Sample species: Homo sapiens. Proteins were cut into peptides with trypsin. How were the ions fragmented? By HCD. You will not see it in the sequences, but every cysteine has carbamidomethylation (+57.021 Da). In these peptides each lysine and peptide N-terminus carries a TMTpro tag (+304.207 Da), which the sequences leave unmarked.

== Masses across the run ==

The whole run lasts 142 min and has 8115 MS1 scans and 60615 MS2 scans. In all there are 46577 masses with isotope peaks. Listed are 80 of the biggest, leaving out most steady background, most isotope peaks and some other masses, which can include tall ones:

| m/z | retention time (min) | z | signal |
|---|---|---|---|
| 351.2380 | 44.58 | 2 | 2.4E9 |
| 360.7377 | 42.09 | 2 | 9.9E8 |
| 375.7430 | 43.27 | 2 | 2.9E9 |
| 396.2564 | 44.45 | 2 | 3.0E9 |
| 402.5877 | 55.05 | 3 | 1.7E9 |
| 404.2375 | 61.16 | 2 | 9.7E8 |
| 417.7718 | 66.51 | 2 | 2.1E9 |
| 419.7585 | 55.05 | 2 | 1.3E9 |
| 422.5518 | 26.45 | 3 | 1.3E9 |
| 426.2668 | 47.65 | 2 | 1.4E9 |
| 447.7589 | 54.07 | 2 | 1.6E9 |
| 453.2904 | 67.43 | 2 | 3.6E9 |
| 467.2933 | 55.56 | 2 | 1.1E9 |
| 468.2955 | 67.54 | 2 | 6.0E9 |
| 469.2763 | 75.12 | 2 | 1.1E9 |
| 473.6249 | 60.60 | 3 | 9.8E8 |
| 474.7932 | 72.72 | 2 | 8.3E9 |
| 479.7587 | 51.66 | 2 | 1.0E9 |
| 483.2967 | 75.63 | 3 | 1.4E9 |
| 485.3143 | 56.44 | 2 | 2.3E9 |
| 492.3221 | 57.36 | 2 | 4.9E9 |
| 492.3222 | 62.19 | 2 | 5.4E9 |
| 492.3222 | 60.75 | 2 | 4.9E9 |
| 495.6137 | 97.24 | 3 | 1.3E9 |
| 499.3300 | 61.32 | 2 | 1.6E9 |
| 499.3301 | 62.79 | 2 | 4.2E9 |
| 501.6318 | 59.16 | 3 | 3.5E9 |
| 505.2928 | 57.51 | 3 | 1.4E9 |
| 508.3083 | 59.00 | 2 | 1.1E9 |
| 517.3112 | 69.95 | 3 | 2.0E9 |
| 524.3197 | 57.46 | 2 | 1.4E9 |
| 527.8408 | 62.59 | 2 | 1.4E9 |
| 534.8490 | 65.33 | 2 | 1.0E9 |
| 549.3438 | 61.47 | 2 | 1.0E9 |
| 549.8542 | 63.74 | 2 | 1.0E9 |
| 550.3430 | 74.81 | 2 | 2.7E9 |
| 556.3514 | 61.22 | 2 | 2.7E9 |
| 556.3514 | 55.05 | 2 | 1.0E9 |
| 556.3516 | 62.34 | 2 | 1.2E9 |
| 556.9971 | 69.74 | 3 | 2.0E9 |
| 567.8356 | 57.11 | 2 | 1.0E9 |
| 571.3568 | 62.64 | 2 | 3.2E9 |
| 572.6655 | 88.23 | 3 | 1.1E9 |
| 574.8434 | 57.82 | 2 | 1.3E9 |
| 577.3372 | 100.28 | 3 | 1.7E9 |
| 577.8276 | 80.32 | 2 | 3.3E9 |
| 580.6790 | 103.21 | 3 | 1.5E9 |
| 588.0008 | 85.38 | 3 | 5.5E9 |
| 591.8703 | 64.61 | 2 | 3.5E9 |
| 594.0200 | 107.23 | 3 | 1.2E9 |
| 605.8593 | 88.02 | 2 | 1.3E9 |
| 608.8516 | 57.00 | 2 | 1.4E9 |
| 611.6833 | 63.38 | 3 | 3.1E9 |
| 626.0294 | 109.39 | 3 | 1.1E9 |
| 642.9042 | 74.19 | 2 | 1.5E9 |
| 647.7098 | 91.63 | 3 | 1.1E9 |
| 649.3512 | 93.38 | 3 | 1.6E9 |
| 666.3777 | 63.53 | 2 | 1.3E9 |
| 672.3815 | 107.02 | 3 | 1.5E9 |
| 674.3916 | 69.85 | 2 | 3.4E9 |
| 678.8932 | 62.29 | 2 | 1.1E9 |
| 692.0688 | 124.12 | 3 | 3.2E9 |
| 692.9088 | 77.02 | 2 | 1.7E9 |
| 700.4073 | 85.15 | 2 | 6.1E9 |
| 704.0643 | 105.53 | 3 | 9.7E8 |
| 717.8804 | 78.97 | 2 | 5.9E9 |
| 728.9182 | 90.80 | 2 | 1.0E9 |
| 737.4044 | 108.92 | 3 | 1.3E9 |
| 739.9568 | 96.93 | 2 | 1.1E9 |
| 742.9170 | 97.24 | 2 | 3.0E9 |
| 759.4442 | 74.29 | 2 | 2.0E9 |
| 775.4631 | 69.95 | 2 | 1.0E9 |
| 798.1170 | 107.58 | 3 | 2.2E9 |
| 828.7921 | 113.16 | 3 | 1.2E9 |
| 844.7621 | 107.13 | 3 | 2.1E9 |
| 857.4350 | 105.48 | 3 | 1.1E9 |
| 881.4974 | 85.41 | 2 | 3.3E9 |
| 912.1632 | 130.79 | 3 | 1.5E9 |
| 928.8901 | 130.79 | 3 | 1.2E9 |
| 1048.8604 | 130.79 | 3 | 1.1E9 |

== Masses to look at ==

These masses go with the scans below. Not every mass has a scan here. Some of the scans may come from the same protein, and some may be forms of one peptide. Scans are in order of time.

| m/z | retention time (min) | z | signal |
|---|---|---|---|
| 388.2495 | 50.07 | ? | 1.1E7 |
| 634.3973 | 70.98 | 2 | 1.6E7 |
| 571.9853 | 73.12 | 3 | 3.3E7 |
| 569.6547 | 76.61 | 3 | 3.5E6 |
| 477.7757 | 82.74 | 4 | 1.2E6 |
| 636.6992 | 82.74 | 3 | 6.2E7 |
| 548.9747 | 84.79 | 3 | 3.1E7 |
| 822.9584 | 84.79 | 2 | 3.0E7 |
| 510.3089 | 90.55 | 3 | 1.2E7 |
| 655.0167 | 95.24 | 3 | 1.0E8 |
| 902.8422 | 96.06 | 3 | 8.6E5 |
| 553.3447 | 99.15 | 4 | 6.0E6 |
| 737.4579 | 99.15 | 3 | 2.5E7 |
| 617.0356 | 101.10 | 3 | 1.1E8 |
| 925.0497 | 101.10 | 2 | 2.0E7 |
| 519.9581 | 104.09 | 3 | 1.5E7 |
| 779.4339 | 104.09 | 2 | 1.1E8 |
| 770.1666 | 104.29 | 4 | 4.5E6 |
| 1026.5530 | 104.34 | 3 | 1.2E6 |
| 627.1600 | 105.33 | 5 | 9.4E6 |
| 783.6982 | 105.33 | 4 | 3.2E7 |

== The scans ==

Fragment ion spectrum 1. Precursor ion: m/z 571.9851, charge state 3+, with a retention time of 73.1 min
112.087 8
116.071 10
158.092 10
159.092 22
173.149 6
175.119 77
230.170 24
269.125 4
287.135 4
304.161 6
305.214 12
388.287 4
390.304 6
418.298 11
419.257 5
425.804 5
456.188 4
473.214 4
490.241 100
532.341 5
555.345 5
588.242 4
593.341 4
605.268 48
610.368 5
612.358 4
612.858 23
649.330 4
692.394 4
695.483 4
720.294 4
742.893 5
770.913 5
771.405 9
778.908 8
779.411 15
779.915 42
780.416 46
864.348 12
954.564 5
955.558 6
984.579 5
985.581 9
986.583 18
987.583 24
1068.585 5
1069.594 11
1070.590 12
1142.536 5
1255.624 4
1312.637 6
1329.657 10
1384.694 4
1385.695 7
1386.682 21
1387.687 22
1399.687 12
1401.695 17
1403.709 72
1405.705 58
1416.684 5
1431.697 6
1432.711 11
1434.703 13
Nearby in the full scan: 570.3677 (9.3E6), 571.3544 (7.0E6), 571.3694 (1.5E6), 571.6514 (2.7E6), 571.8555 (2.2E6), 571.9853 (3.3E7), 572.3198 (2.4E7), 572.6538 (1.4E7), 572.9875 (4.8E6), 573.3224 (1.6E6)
Proposed peptide: LKGSDDWER
Chance of being right: 99%
Ions assigned: [(490.241, "y3"), (175.119, "y1"), (605.268, "y4"), (612.858, "b6++"), (159.092, "imm(W)"), (305.214, "cleaved tag"), (864.348, "y7"), (418.298, "b1"), (158.092, "y1-NH3"), (112.087, "imm(R-NH3)"), (390.304, "a1"), (304.161, "y2"), (555.345, "b5++"), (425.804, "b2++"), (287.135, "y2-NH3"), (473.214, "y3-NH3"), (588.242, "y4-NH3"), (720.294, "y5"), (692.394, "internal KGSD")]

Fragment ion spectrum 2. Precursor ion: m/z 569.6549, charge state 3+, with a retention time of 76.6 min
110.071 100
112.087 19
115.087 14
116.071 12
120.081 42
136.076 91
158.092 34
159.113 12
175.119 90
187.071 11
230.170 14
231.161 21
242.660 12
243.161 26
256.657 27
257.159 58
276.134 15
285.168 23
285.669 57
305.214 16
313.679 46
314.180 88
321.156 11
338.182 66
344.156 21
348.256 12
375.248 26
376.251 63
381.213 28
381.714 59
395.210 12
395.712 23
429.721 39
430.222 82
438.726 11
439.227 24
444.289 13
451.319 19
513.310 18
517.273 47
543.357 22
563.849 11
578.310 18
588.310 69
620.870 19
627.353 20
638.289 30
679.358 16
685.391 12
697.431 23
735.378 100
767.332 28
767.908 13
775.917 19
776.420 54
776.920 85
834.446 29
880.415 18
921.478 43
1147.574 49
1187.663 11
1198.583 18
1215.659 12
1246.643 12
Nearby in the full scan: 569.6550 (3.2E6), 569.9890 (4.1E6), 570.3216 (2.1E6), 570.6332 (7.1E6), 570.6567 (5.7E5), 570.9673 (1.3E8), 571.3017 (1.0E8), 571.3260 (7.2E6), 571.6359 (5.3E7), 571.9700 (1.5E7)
Proposed peptide: RVPGLIEGNEYR
Chance of being right: 99%
Ions assigned: [(136.076, "imm(Y)"), (175.119, "y1"), (338.182, "y2"), (1147.574, "y10"), (158.092, "y1-NH3"), (638.289, "y5"), (767.332, "y6"), (697.431, "b4-NH3"), (543.357, "b2-NH3"), (231.161, "b1++"), (620.870, "b9++"), (112.087, "imm(R-NH3)"), (880.415, "y7"), (305.214, "cleaved tag"), (1246.643, "y11"), (685.391, "b10++"), (563.849, "b8++"), (321.156, "y2-NH3")]

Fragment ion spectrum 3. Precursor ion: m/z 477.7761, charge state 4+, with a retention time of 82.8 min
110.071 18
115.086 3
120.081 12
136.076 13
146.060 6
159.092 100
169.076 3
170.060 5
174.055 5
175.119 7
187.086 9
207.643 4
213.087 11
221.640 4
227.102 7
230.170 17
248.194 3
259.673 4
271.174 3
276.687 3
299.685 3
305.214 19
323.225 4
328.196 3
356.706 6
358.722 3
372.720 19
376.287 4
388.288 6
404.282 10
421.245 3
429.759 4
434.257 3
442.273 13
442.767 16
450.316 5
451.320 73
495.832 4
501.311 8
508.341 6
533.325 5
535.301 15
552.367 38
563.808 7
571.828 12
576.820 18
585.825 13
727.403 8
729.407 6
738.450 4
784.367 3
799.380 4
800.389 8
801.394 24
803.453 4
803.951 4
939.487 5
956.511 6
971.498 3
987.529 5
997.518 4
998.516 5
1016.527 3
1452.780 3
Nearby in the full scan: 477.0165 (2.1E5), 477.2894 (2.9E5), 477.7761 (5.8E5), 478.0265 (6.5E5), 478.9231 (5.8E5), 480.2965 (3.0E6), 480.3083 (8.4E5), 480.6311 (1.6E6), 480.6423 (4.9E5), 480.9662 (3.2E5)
Proposed peptide: GRPEPDITWTK
Chance of being right: 99%
Ions assigned: [(159.092, "imm(W)"), (451.320, "y1"), (552.367, "y2"), (372.720, "b4++"), (305.214, "cleaved tag"), (576.820, "b8-H2O++"), (535.301, "b7++"), (585.825, "b8++"), (213.087, "internal PD"), (501.311, "b2-NH3"), (727.403, "b4-NH3"), (227.102, "internal PE"), (956.511, "b6"), (939.487, "b6-NH3"), (738.450, "y3"), (259.673, "b2++"), (276.687, "y2++"), (299.685, "b3-NH3++"), (421.245, "b5++")]

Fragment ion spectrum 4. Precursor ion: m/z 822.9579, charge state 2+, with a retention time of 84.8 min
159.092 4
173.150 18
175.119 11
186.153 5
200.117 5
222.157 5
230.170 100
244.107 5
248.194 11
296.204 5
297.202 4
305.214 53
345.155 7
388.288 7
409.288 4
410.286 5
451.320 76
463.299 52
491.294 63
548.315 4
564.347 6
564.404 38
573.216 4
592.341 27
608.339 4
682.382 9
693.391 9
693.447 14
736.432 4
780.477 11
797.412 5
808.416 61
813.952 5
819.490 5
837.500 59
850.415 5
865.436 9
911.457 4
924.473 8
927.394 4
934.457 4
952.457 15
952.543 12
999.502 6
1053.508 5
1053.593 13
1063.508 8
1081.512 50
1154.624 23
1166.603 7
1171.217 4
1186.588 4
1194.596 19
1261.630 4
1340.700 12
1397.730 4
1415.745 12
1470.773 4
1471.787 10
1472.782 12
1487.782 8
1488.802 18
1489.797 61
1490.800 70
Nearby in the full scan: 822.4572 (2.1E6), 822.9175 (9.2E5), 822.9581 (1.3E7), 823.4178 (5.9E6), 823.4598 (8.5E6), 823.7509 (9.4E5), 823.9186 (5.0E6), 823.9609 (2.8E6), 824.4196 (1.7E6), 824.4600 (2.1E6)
Proposed peptide: WTTDGSEIK
Chance of being right: 99%
Ions assigned: [(451.320, "y1"), (491.294, "b1"), (808.416, "b4"), (837.500, "y5"), (305.214, "cleaved tag"), (463.299, "a1"), (1081.512, "b7"), (564.404, "y2"), (592.341, "b2"), (1154.624, "y8"), (1194.596, "b8"), (693.447, "y3"), (780.477, "y4"), (865.436, "b5"), (693.391, "b3"), (1063.508, "b7-H2O"), (1166.603, "a8"), (564.347, "a2"), (813.952, "precursor-H2O++"), (819.490, "y5-H2O"), (159.092, "imm(W)"), (934.457, "b6-H2O")]

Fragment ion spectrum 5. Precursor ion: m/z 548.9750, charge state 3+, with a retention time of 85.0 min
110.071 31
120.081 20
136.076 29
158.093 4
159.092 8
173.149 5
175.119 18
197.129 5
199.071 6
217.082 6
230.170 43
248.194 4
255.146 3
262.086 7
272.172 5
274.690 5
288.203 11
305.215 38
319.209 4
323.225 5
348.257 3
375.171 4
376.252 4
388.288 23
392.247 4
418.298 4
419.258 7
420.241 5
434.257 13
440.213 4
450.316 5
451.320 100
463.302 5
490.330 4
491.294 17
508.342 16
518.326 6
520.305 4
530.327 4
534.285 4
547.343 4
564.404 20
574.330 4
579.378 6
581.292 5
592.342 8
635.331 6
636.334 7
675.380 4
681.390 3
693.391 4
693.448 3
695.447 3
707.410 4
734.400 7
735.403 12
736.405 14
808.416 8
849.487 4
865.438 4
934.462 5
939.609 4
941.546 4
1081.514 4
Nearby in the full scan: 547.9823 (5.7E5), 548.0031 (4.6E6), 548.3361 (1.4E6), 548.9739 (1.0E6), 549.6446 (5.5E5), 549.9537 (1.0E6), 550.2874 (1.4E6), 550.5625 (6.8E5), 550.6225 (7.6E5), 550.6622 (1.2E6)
The same neutral mass as scan 4, at another charge and at about the same time. Recurring here: scan 4's b2, b3, b4, b5, b7, y1, y2 and y3.
Proposed peptide: WTTDGSEIK
Chance of being right: 99%
Ions assigned: [(451.320, "y1"), (305.215, "cleaved tag"), (564.404, "y2"), (491.294, "b1"), (592.342, "b2"), (159.092, "imm(W)"), (808.416, "b4"), (419.258, "y5++"), (463.302, "a1"), (934.462, "b6-H2O"), (865.438, "b5"), (693.391, "b3"), (675.380, "b3-H2O"), (574.330, "b2-H2O"), (1081.514, "b7"), (693.448, "y3")]

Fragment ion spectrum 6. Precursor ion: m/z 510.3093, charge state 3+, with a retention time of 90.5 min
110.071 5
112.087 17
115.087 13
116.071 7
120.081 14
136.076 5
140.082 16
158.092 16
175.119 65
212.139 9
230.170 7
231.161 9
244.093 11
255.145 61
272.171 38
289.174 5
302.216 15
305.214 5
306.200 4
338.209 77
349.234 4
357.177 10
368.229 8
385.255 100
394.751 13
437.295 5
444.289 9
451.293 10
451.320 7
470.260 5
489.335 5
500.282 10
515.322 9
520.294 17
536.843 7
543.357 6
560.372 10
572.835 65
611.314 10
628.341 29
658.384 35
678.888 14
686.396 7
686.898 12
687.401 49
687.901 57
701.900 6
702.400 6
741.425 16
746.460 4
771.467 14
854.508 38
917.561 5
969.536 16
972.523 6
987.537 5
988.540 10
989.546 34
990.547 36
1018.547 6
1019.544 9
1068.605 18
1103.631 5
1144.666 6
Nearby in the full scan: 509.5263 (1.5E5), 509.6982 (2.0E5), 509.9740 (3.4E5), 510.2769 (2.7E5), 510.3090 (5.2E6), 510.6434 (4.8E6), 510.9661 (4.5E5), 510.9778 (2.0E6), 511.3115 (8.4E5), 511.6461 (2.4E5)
Proposed peptide: RVDLIQDLPR
Chance of being right: 99%
Ions assigned: [(385.255, "y3"), (338.209, "b3++"), (572.835, "b7++"), (175.119, "y1"), (255.145, "y2-NH3"), (854.508, "y7"), (272.171, "y2"), (658.384, "b3-NH3"), (628.341, "y5"), (1068.605, "y9"), (112.087, "imm(R-NH3)"), (741.425, "y6"), (158.092, "y1-NH3"), (969.536, "y8"), (771.467, "b4-NH3"), (394.751, "b4++"), (244.093, "internal QD"), (357.177, "internal IQD"), (500.282, "y4"), (451.293, "b5++"), (611.314, "y5-NH3"), (515.322, "b6++"), (231.161, "b1++"), (368.229, "y3-NH3"), (1144.666, "b7"), (543.357, "b2-NH3"), (305.214, "cleaved tag"), (470.260, "internal DLIQ")]

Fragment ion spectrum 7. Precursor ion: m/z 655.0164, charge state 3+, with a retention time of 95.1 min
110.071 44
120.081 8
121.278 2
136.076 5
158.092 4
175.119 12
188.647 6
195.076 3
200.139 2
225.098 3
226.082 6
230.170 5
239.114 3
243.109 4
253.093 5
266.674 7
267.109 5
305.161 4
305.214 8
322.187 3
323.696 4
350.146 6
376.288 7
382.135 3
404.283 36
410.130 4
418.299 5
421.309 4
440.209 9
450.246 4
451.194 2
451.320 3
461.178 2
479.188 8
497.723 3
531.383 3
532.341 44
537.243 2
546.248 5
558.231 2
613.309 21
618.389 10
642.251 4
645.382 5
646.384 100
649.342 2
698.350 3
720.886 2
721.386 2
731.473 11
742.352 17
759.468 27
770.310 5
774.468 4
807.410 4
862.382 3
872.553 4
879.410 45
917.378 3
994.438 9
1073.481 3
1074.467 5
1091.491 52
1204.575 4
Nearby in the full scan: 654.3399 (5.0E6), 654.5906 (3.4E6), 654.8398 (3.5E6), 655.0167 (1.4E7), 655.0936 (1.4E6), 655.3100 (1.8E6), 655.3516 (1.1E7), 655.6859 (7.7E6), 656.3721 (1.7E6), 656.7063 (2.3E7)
Proposed peptide: VQNLLPDHEYQFR
Chance of being right: 99%
Ions assigned: [(646.384, "b3"), (1091.491, "y8"), (879.410, "y6"), (110.071, "imm(H)"), (532.341, "b2"), (404.283, "b1"), (759.468, "b4"), (613.309, "y4"), (742.352, "y5"), (175.119, "y1"), (731.473, "a4"), (618.389, "a3"), (440.209, "y6++"), (994.438, "y7"), (305.214, "cleaved tag"), (479.188, "internal PDHE"), (120.081, "imm(F)"), (376.288, "a1"), (350.146, "internal PDH"), (267.109, "internal HE"), (253.093, "internal DH"), (1074.467, "y8-NH3"), (136.076, "imm(Y)"), (546.248, "y8++"), (770.310, "internal PDHEYQ"), (1204.575, "y9"), (872.553, "b5"), (642.251, "internal PDHEY"), (158.092, "y1-NH3"), (243.109, "internal QN"), (305.161, "y2-NH3"), (450.246, "y3"), (1073.481, "y8-H2O"), (862.382, "y6-NH3"), (322.187, "y2"), (225.098, "internal DH-CO"), (239.114, "internal HE-CO"), (497.723, "y7++"), (382.135, "internal DHE"), (558.231, "internal HEYQ"), (649.342, "precursor-NH3+++"), (537.243, "y8-H2O++")]

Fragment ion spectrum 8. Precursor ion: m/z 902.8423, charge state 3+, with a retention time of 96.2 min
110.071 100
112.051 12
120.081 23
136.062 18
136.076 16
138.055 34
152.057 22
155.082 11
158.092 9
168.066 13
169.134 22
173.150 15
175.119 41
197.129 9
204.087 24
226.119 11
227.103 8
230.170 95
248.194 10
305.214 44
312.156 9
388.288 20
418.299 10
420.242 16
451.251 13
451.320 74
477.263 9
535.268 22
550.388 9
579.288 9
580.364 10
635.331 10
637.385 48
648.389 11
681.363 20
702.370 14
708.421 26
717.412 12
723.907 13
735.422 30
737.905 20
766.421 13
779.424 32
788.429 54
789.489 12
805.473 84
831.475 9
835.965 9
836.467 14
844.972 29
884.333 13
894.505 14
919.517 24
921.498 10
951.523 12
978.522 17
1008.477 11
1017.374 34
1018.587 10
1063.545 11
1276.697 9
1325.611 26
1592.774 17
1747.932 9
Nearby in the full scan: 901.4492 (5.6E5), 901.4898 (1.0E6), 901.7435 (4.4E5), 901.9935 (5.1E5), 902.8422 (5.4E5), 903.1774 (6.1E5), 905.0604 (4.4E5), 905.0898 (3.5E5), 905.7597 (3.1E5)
Proposed peptide: DDSGKYSLTLVNPAGEK
Chance of being right: 99%
Ions assigned: [(805.473, "y5"), (451.320, "y1"), (788.429, "b9++"), (637.385, "y3"), (305.214, "cleaved tag"), (779.424, "b9-H2O++"), (844.972, "b10++"), (708.421, "y4"), (919.517, "y6"), (535.268, "b2"), (737.905, "b8++"), (681.363, "b7++"), (136.076, "imm(Y)"), (420.242, "b1"), (894.505, "b11++"), (836.467, "b10-H2O++ isotope"), (951.523, "b12++"), (226.119, "internal PAG"), (580.364, "y2"), (1018.587, "y7"), (835.965, "b10-H2O++")]

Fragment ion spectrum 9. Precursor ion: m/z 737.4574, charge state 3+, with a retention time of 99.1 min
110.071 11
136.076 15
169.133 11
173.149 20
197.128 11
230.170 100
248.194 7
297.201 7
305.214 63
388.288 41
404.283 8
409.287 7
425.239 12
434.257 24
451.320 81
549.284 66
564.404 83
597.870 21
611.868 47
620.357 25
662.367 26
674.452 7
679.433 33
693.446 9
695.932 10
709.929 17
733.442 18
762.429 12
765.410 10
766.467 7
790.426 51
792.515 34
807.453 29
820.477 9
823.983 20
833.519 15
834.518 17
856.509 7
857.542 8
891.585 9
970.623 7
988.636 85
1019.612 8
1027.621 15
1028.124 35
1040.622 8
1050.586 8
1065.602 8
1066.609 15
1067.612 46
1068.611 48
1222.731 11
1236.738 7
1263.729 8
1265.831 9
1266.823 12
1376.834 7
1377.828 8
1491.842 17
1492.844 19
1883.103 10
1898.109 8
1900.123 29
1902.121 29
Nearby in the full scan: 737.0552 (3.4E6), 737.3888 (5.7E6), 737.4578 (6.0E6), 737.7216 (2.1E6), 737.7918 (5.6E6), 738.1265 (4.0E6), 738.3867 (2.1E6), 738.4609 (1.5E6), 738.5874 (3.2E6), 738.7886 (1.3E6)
Proposed peptide: EDLQKPVLDLK
Chance of being right: 99%
Ions assigned: [(988.636, "y6"), (564.404, "y2"), (451.320, "y1"), (549.284, "b2"), (305.214, "cleaved tag"), (790.426, "b4"), (611.868, "b5++"), (792.515, "y4"), (679.433, "y3"), (662.367, "b3"), (434.257, "b1"), (823.983, "b9++"), (709.929, "b7++"), (762.429, "a4"), (425.239, "internal PVLD"), (197.128, "internal PV"), (1222.731, "b5"), (169.133, "internal PV-CO"), (891.585, "y5"), (674.452, "internal LQK"), (766.467, "b8++"), (970.623, "y6-H2O")]

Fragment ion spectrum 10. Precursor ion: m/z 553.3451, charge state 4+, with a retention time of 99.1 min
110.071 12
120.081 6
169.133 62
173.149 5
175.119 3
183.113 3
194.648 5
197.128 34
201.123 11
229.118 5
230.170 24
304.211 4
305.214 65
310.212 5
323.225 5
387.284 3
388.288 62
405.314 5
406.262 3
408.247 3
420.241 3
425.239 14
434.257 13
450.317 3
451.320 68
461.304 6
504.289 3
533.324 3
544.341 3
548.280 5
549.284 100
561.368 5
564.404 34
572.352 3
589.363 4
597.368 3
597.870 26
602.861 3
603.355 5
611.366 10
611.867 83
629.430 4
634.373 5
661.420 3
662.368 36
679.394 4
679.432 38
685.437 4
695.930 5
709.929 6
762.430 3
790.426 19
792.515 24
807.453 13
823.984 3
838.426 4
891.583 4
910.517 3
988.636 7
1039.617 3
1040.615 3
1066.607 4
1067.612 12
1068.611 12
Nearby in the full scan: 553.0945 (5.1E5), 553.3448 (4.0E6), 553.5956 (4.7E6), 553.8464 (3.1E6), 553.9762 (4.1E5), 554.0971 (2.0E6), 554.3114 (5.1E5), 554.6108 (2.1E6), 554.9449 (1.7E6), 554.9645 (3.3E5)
The same neutral mass as scan 9, at another charge and at about the same time. Shared peaks include that scan's b7++, b9++, y1, y2, y3, y4, y5 and y6.
Proposed peptide: EDLQKPVLDLK
Chance of being right: 99%
Ions assigned: [(549.284, "b2"), (611.867, "b5++"), (451.320, "y1"), (305.214, "cleaved tag"), (169.133, "internal PV-CO"), (679.432, "y3"), (662.368, "b3"), (197.128, "internal PV"), (564.404, "y2"), (792.515, "y4"), (790.426, "b4"), (425.239, "internal PVLD"), (434.257, "b1"), (201.123, "internal DL-CO"), (988.636, "y6"), (709.929, "b7++"), (229.118, "internal DL"), (310.212, "internal PVL"), (561.368, "internal QK"), (603.355, "b5-NH3++"), (634.373, "a3"), (629.430, "internal KPV"), (891.583, "y5"), (762.430, "a4"), (823.984, "b9++"), (406.262, "a1"), (602.861, "b5-H2O++"), (661.420, "y3-H2O")]

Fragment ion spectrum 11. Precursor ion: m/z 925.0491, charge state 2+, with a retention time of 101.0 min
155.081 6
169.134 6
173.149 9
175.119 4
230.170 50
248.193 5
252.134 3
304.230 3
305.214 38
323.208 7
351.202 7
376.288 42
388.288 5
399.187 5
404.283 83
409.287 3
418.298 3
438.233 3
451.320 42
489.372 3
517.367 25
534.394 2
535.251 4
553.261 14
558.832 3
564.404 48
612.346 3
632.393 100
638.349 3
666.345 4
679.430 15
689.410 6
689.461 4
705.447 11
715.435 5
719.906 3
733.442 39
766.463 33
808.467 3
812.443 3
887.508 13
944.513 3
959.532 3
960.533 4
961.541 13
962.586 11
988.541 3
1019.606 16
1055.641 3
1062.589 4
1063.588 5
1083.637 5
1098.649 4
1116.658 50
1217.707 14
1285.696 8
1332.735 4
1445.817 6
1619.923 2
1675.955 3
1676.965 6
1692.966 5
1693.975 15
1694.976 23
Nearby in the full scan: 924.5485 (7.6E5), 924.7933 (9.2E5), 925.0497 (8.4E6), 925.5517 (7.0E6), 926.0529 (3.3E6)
Proposed peptide: VLDTPGPVSDLK
Chance of being right: 99%
Ions assigned: [(632.393, "b3"), (404.283, "b1"), (1116.658, "y8"), (564.404, "y2"), (451.320, "y1"), (376.288, "a1"), (733.442, "b4"), (305.214, "cleaved tag"), (766.463, "y4"), (517.367, "b2"), (1019.606, "y7"), (679.430, "y3"), (1217.707, "y9"), (553.261, "internal PGPVSD"), (887.508, "b6"), (962.586, "y6"), (705.447, "a4"), (1285.696, "b10"), (351.202, "internal PGPV"), (155.081, "internal PG"), (1445.817, "y11"), (1083.637, "b8"), (715.435, "b4-H2O"), (399.187, "internal PVSD"), (1098.649, "y8-H2O"), (1332.735, "y10"), (558.832, "y8++"), (489.372, "a2"), (1055.641, "a8"), (438.233, "internal PGPVS"), (252.134, "internal PGP")]

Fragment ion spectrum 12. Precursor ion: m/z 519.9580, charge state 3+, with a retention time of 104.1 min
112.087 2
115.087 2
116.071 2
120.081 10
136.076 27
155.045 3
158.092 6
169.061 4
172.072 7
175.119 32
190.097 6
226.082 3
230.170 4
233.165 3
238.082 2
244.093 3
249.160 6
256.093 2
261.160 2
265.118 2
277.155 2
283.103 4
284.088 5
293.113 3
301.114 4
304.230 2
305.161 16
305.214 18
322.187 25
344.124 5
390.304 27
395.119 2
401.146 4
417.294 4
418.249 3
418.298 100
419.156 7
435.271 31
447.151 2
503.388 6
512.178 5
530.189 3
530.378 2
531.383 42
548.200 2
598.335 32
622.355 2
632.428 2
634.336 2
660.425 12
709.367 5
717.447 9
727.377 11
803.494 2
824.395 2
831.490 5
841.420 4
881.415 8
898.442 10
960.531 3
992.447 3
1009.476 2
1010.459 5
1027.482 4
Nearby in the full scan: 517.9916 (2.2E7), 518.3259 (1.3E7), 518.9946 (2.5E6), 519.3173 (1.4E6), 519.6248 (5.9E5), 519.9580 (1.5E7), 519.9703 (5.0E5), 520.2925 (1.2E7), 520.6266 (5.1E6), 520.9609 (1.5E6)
Proposed peptide: LIEGNEYIFR
Chance of being right: 99%
Ions assigned: [(418.298, "b1"), (531.383, "b2"), (598.335, "y4"), (175.119, "y1"), (435.271, "y3"), (136.076, "imm(Y)"), (390.304, "a1"), (322.187, "y2"), (305.214, "cleaved tag"), (305.161, "y2-NH3"), (660.425, "b3"), (727.377, "y5"), (120.081, "imm(F)"), (898.442, "y7"), (717.447, "b4"), (881.415, "y7-NH3"), (172.072, "internal GN"), (158.092, "y1-NH3"), (249.160, "internal YI-CO"), (503.388, "a2"), (831.490, "b5"), (709.367, "y5-H2O"), (1010.459, "y8-NH3"), (841.420, "y6"), (283.103, "internal EGN-H2O"), (301.114, "internal EGN"), (1027.482, "y8"), (293.113, "internal EY"), (418.249, "y3-NH3"), (226.082, "internal NE-H2O"), (233.165, "internal IF-CO"), (244.093, "internal NE"), (960.531, "b6"), (261.160, "internal IF"), (112.087, "imm(R-NH3)"), (265.118, "internal EY-CO"), (277.155, "internal YI"), (632.428, "a3"), (803.494, "a5"), (824.395, "y6-NH3"), (1009.476, "y8-H2O")]

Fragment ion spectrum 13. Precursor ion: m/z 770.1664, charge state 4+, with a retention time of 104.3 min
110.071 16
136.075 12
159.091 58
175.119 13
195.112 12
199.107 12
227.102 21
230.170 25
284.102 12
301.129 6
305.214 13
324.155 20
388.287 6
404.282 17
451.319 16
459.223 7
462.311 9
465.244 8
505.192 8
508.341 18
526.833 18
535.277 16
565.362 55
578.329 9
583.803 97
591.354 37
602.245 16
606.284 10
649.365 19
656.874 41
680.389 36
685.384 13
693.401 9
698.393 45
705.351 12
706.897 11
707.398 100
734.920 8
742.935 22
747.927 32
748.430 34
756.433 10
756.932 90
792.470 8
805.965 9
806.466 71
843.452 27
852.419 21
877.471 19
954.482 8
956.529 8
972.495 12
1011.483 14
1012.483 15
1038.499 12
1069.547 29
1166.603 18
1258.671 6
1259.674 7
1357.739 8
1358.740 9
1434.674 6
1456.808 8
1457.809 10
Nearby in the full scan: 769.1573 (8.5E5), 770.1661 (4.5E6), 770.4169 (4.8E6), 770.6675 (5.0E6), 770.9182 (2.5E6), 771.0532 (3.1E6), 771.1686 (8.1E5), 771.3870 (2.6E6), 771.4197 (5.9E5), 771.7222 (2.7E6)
Proposed peptide: VSKEEMTVVWNPPEYDGGK
Chance of being right: 99%
Ions assigned: [(707.398, "b7++"), (583.803, "y8++"), (756.932, "b8++"), (806.466, "b9++"), (159.091, "imm(W)"), (565.362, "y3"), (698.393, "b7-H2O++"), (656.874, "b6++"), (591.354, "b5++"), (680.389, "y4"), (747.927, "b8-H2O++"), (1069.547, "y7"), (843.452, "y5"), (227.102, "internal PE"), (324.155, "internal PPE"), (526.833, "b4++"), (508.341, "y2"), (1166.603, "y8"), (404.282, "b1"), (602.245, "internal PPEYD"), (535.277, "y7++"), (451.319, "y1"), (305.214, "cleaved tag"), (199.107, "internal PE-CO"), (136.075, "imm(Y)"), (195.112, "internal PP"), (972.495, "y6"), (462.311, "b3++"), (956.529, "b11++"), (954.482, "y6-H2O"), (505.192, "internal PEYD"), (301.129, "internal WN")]
Looks chimeric with: CIAVEPGNQWFVTGSADR (3+, m/z 771.05): y1 175.119, b2 578.329, y6 606.284, b3 649.365, y7 705.351, b4 748.430, y8 852.419, b5 877.471, y9 1038.499, y13 1434.674

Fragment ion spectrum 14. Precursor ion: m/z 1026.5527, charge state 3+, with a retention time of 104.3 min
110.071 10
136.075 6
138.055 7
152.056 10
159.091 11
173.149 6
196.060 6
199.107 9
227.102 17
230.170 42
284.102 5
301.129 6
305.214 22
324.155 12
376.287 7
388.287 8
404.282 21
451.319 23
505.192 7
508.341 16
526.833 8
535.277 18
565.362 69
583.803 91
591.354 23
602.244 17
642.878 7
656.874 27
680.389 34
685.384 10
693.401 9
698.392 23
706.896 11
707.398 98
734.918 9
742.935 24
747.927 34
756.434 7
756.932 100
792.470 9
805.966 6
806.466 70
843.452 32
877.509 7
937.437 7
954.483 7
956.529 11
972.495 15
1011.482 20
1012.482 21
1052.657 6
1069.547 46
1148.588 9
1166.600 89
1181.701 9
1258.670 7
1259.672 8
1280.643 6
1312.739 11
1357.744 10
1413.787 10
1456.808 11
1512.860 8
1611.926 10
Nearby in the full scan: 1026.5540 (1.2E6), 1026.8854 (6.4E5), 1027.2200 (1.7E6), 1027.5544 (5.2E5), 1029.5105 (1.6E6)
The same neutral mass as scan 13, in a different charge state and at about the same time. Shared peaks include that scan's y3, y4, y5, y6, y7, y7++, y8 and y8++.
Proposed peptide: VSKEEMTVVWNPPEYDGGK
Chance of being right: 99%
Ions assigned: [(756.932, "b8++"), (707.398, "b7++"), (583.803, "y8++"), (1166.600, "y8"), (806.466, "b9++"), (565.362, "y3"), (1069.547, "y7"), (680.389, "y4"), (747.927, "b8-H2O++"), (843.452, "y5"), (656.874, "b6++"), (591.354, "b5++"), (451.319, "y1"), (698.392, "b7-H2O++"), (305.214, "cleaved tag"), (404.282, "b1"), (535.277, "y7++"), (227.102, "internal PE"), (602.244, "internal PPEYD"), (508.341, "y2"), (972.495, "y6"), (324.155, "internal PPE"), (159.091, "imm(W)"), (1312.739, "b6"), (956.529, "b11++"), (1413.787, "b7"), (1611.926, "b9"), (1148.588, "y8-H2O"), (199.107, "internal PE-CO"), (1181.701, "b5"), (526.833, "b4++"), (1512.860, "b8"), (505.192, "internal PEYD"), (954.483, "y6-H2O"), (376.287, "a1"), (1280.643, "y9"), (1052.657, "b4"), (136.075, "imm(Y)"), (301.129, "internal WN")]

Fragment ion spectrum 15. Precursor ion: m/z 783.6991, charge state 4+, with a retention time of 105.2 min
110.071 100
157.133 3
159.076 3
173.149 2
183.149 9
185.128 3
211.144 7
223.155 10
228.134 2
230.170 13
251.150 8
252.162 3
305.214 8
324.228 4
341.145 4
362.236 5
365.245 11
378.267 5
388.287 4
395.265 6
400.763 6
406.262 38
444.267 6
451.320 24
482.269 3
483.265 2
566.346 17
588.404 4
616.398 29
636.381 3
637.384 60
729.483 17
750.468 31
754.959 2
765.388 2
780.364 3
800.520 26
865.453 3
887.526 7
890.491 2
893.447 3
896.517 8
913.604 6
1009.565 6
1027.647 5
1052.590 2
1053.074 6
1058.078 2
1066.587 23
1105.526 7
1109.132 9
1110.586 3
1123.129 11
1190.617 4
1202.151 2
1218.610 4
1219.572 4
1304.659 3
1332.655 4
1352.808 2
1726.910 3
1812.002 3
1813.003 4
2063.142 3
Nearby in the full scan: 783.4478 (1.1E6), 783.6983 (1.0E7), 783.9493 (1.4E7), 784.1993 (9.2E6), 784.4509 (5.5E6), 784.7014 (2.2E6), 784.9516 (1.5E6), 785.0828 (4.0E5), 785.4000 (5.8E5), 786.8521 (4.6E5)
Proposed peptide: TPILAINPIDRPGEPENLHIADK
Chance of being right: 99%
Ions assigned: [(110.071, "imm(H)"), (637.384, "y3"), (406.262, "b1"), (750.468, "y4"), (616.398, "b3"), (800.520, "b5"), (451.320, "y1"), (1066.587, "b17++"), (566.346, "y2"), (729.483, "b4"), (1123.129, "b18++"), (223.155, "internal LH-CO"), (183.149, "internal PI-CO"), (305.214, "cleaved tag"), (896.517, "b14++"), (251.150, "internal LH"), (887.526, "y5"), (211.144, "internal PI"), (913.604, "b6"), (1053.074, "y16++"), (444.267, "y5++"), (395.265, "internal PILA"), (1009.565, "b16++"), (1027.647, "b7"), (378.267, "a1"), (324.228, "internal PIL"), (341.145, "internal PEN"), (588.404, "a3"), (482.269, "internal PIDR"), (157.133, "internal LA-CO"), (185.128, "internal LA"), (1058.078, "b17-NH3++"), (1352.808, "b10"), (228.134, "internal IN"), (890.491, "y13++"), (1202.151, "y19++"), (754.959, "b11++")]

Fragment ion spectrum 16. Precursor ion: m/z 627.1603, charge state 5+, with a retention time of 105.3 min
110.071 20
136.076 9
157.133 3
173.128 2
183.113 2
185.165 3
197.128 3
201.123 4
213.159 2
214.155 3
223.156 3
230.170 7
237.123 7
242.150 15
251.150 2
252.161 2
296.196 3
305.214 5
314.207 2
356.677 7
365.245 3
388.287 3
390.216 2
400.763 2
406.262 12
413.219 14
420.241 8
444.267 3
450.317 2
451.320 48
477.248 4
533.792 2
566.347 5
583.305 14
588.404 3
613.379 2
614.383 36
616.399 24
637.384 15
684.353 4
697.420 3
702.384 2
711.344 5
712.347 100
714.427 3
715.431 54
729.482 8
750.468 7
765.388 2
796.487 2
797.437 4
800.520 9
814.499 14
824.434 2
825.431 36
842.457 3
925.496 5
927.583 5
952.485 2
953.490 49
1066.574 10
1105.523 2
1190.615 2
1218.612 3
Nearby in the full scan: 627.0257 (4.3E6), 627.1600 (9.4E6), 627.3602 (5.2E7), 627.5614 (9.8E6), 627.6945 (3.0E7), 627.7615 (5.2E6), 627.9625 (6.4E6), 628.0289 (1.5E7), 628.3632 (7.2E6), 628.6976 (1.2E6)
Same neutral mass as scan 15, in a different charge state and at about the same time. The peaks in common include that scan's b3, b4, b5, y1, y2, y3, y4 and y5++.
Proposed peptide: TPILAINPIDRPGEPENLHIADK
Chance of being right: 99%
Ions assigned: [(451.320, "y1"), (616.399, "b3"), (110.071, "imm(H)"), (637.384, "y3"), (406.262, "b1"), (800.520, "b5"), (729.482, "b4"), (750.468, "y4"), (305.214, "cleaved tag"), (566.347, "y2"), (444.267, "y5++"), (588.404, "a3"), (702.384, "y16+++")]

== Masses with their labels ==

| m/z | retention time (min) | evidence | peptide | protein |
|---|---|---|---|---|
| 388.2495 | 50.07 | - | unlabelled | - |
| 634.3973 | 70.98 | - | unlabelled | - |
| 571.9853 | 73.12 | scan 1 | LKGSDDWER | TTN |
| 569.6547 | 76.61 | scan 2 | RVPGLIEGNEYR | TTN |
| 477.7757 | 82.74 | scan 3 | GRPEPDITWTK | TTN |
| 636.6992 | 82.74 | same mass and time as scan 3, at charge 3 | GRPEPDITWTK | TTN |
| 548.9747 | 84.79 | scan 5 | WTTDGSEIK | TTN |
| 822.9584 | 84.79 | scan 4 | WTTDGSEIK | TTN |
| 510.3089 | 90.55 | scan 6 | RVDLIQDLPR | TTN |
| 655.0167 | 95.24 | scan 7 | VQNLLPDHEYQFR | TTN |
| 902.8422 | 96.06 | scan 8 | DDSGKYSLTLVNPAGEK | TTN |
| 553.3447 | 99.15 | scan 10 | EDLQKPVLDLK | TTN |
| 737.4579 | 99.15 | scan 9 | EDLQKPVLDLK | TTN |
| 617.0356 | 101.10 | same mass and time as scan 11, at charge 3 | VLDTPGPVSDLK | TTN |
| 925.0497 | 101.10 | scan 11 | VLDTPGPVSDLK | TTN |
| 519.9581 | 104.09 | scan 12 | LIEGNEYIFR | TTN |
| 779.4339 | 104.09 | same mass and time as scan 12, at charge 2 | LIEGNEYIFR | TTN |
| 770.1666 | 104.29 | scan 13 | VSKEEMTVVWNPPEYDGGK | TTN |
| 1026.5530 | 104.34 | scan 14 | VSKEEMTVVWNPPEYDGGK | TTN |
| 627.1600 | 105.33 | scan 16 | TPILAINPIDRPGEPENLHIADK | TTN |
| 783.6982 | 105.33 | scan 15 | TPILAINPIDRPGEPENLHIADK | TTN |

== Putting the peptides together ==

- Scans 1, 2, 3, 4, 5, 6, 7, 8, 9, 10, 11, 12, 13, 14, 15 and 16: 12 peptides of Titin (TTN, Q8WZ42). These scans cover residues 18471-18479, 18792-18803, 18861-18871, 18881-18890, 19017-19039, 19068-19076, 19123-19133, 19287-19296, 19334-19352, 19384-19396, 19598-19614 and 19622-19633 of its 34350 residues.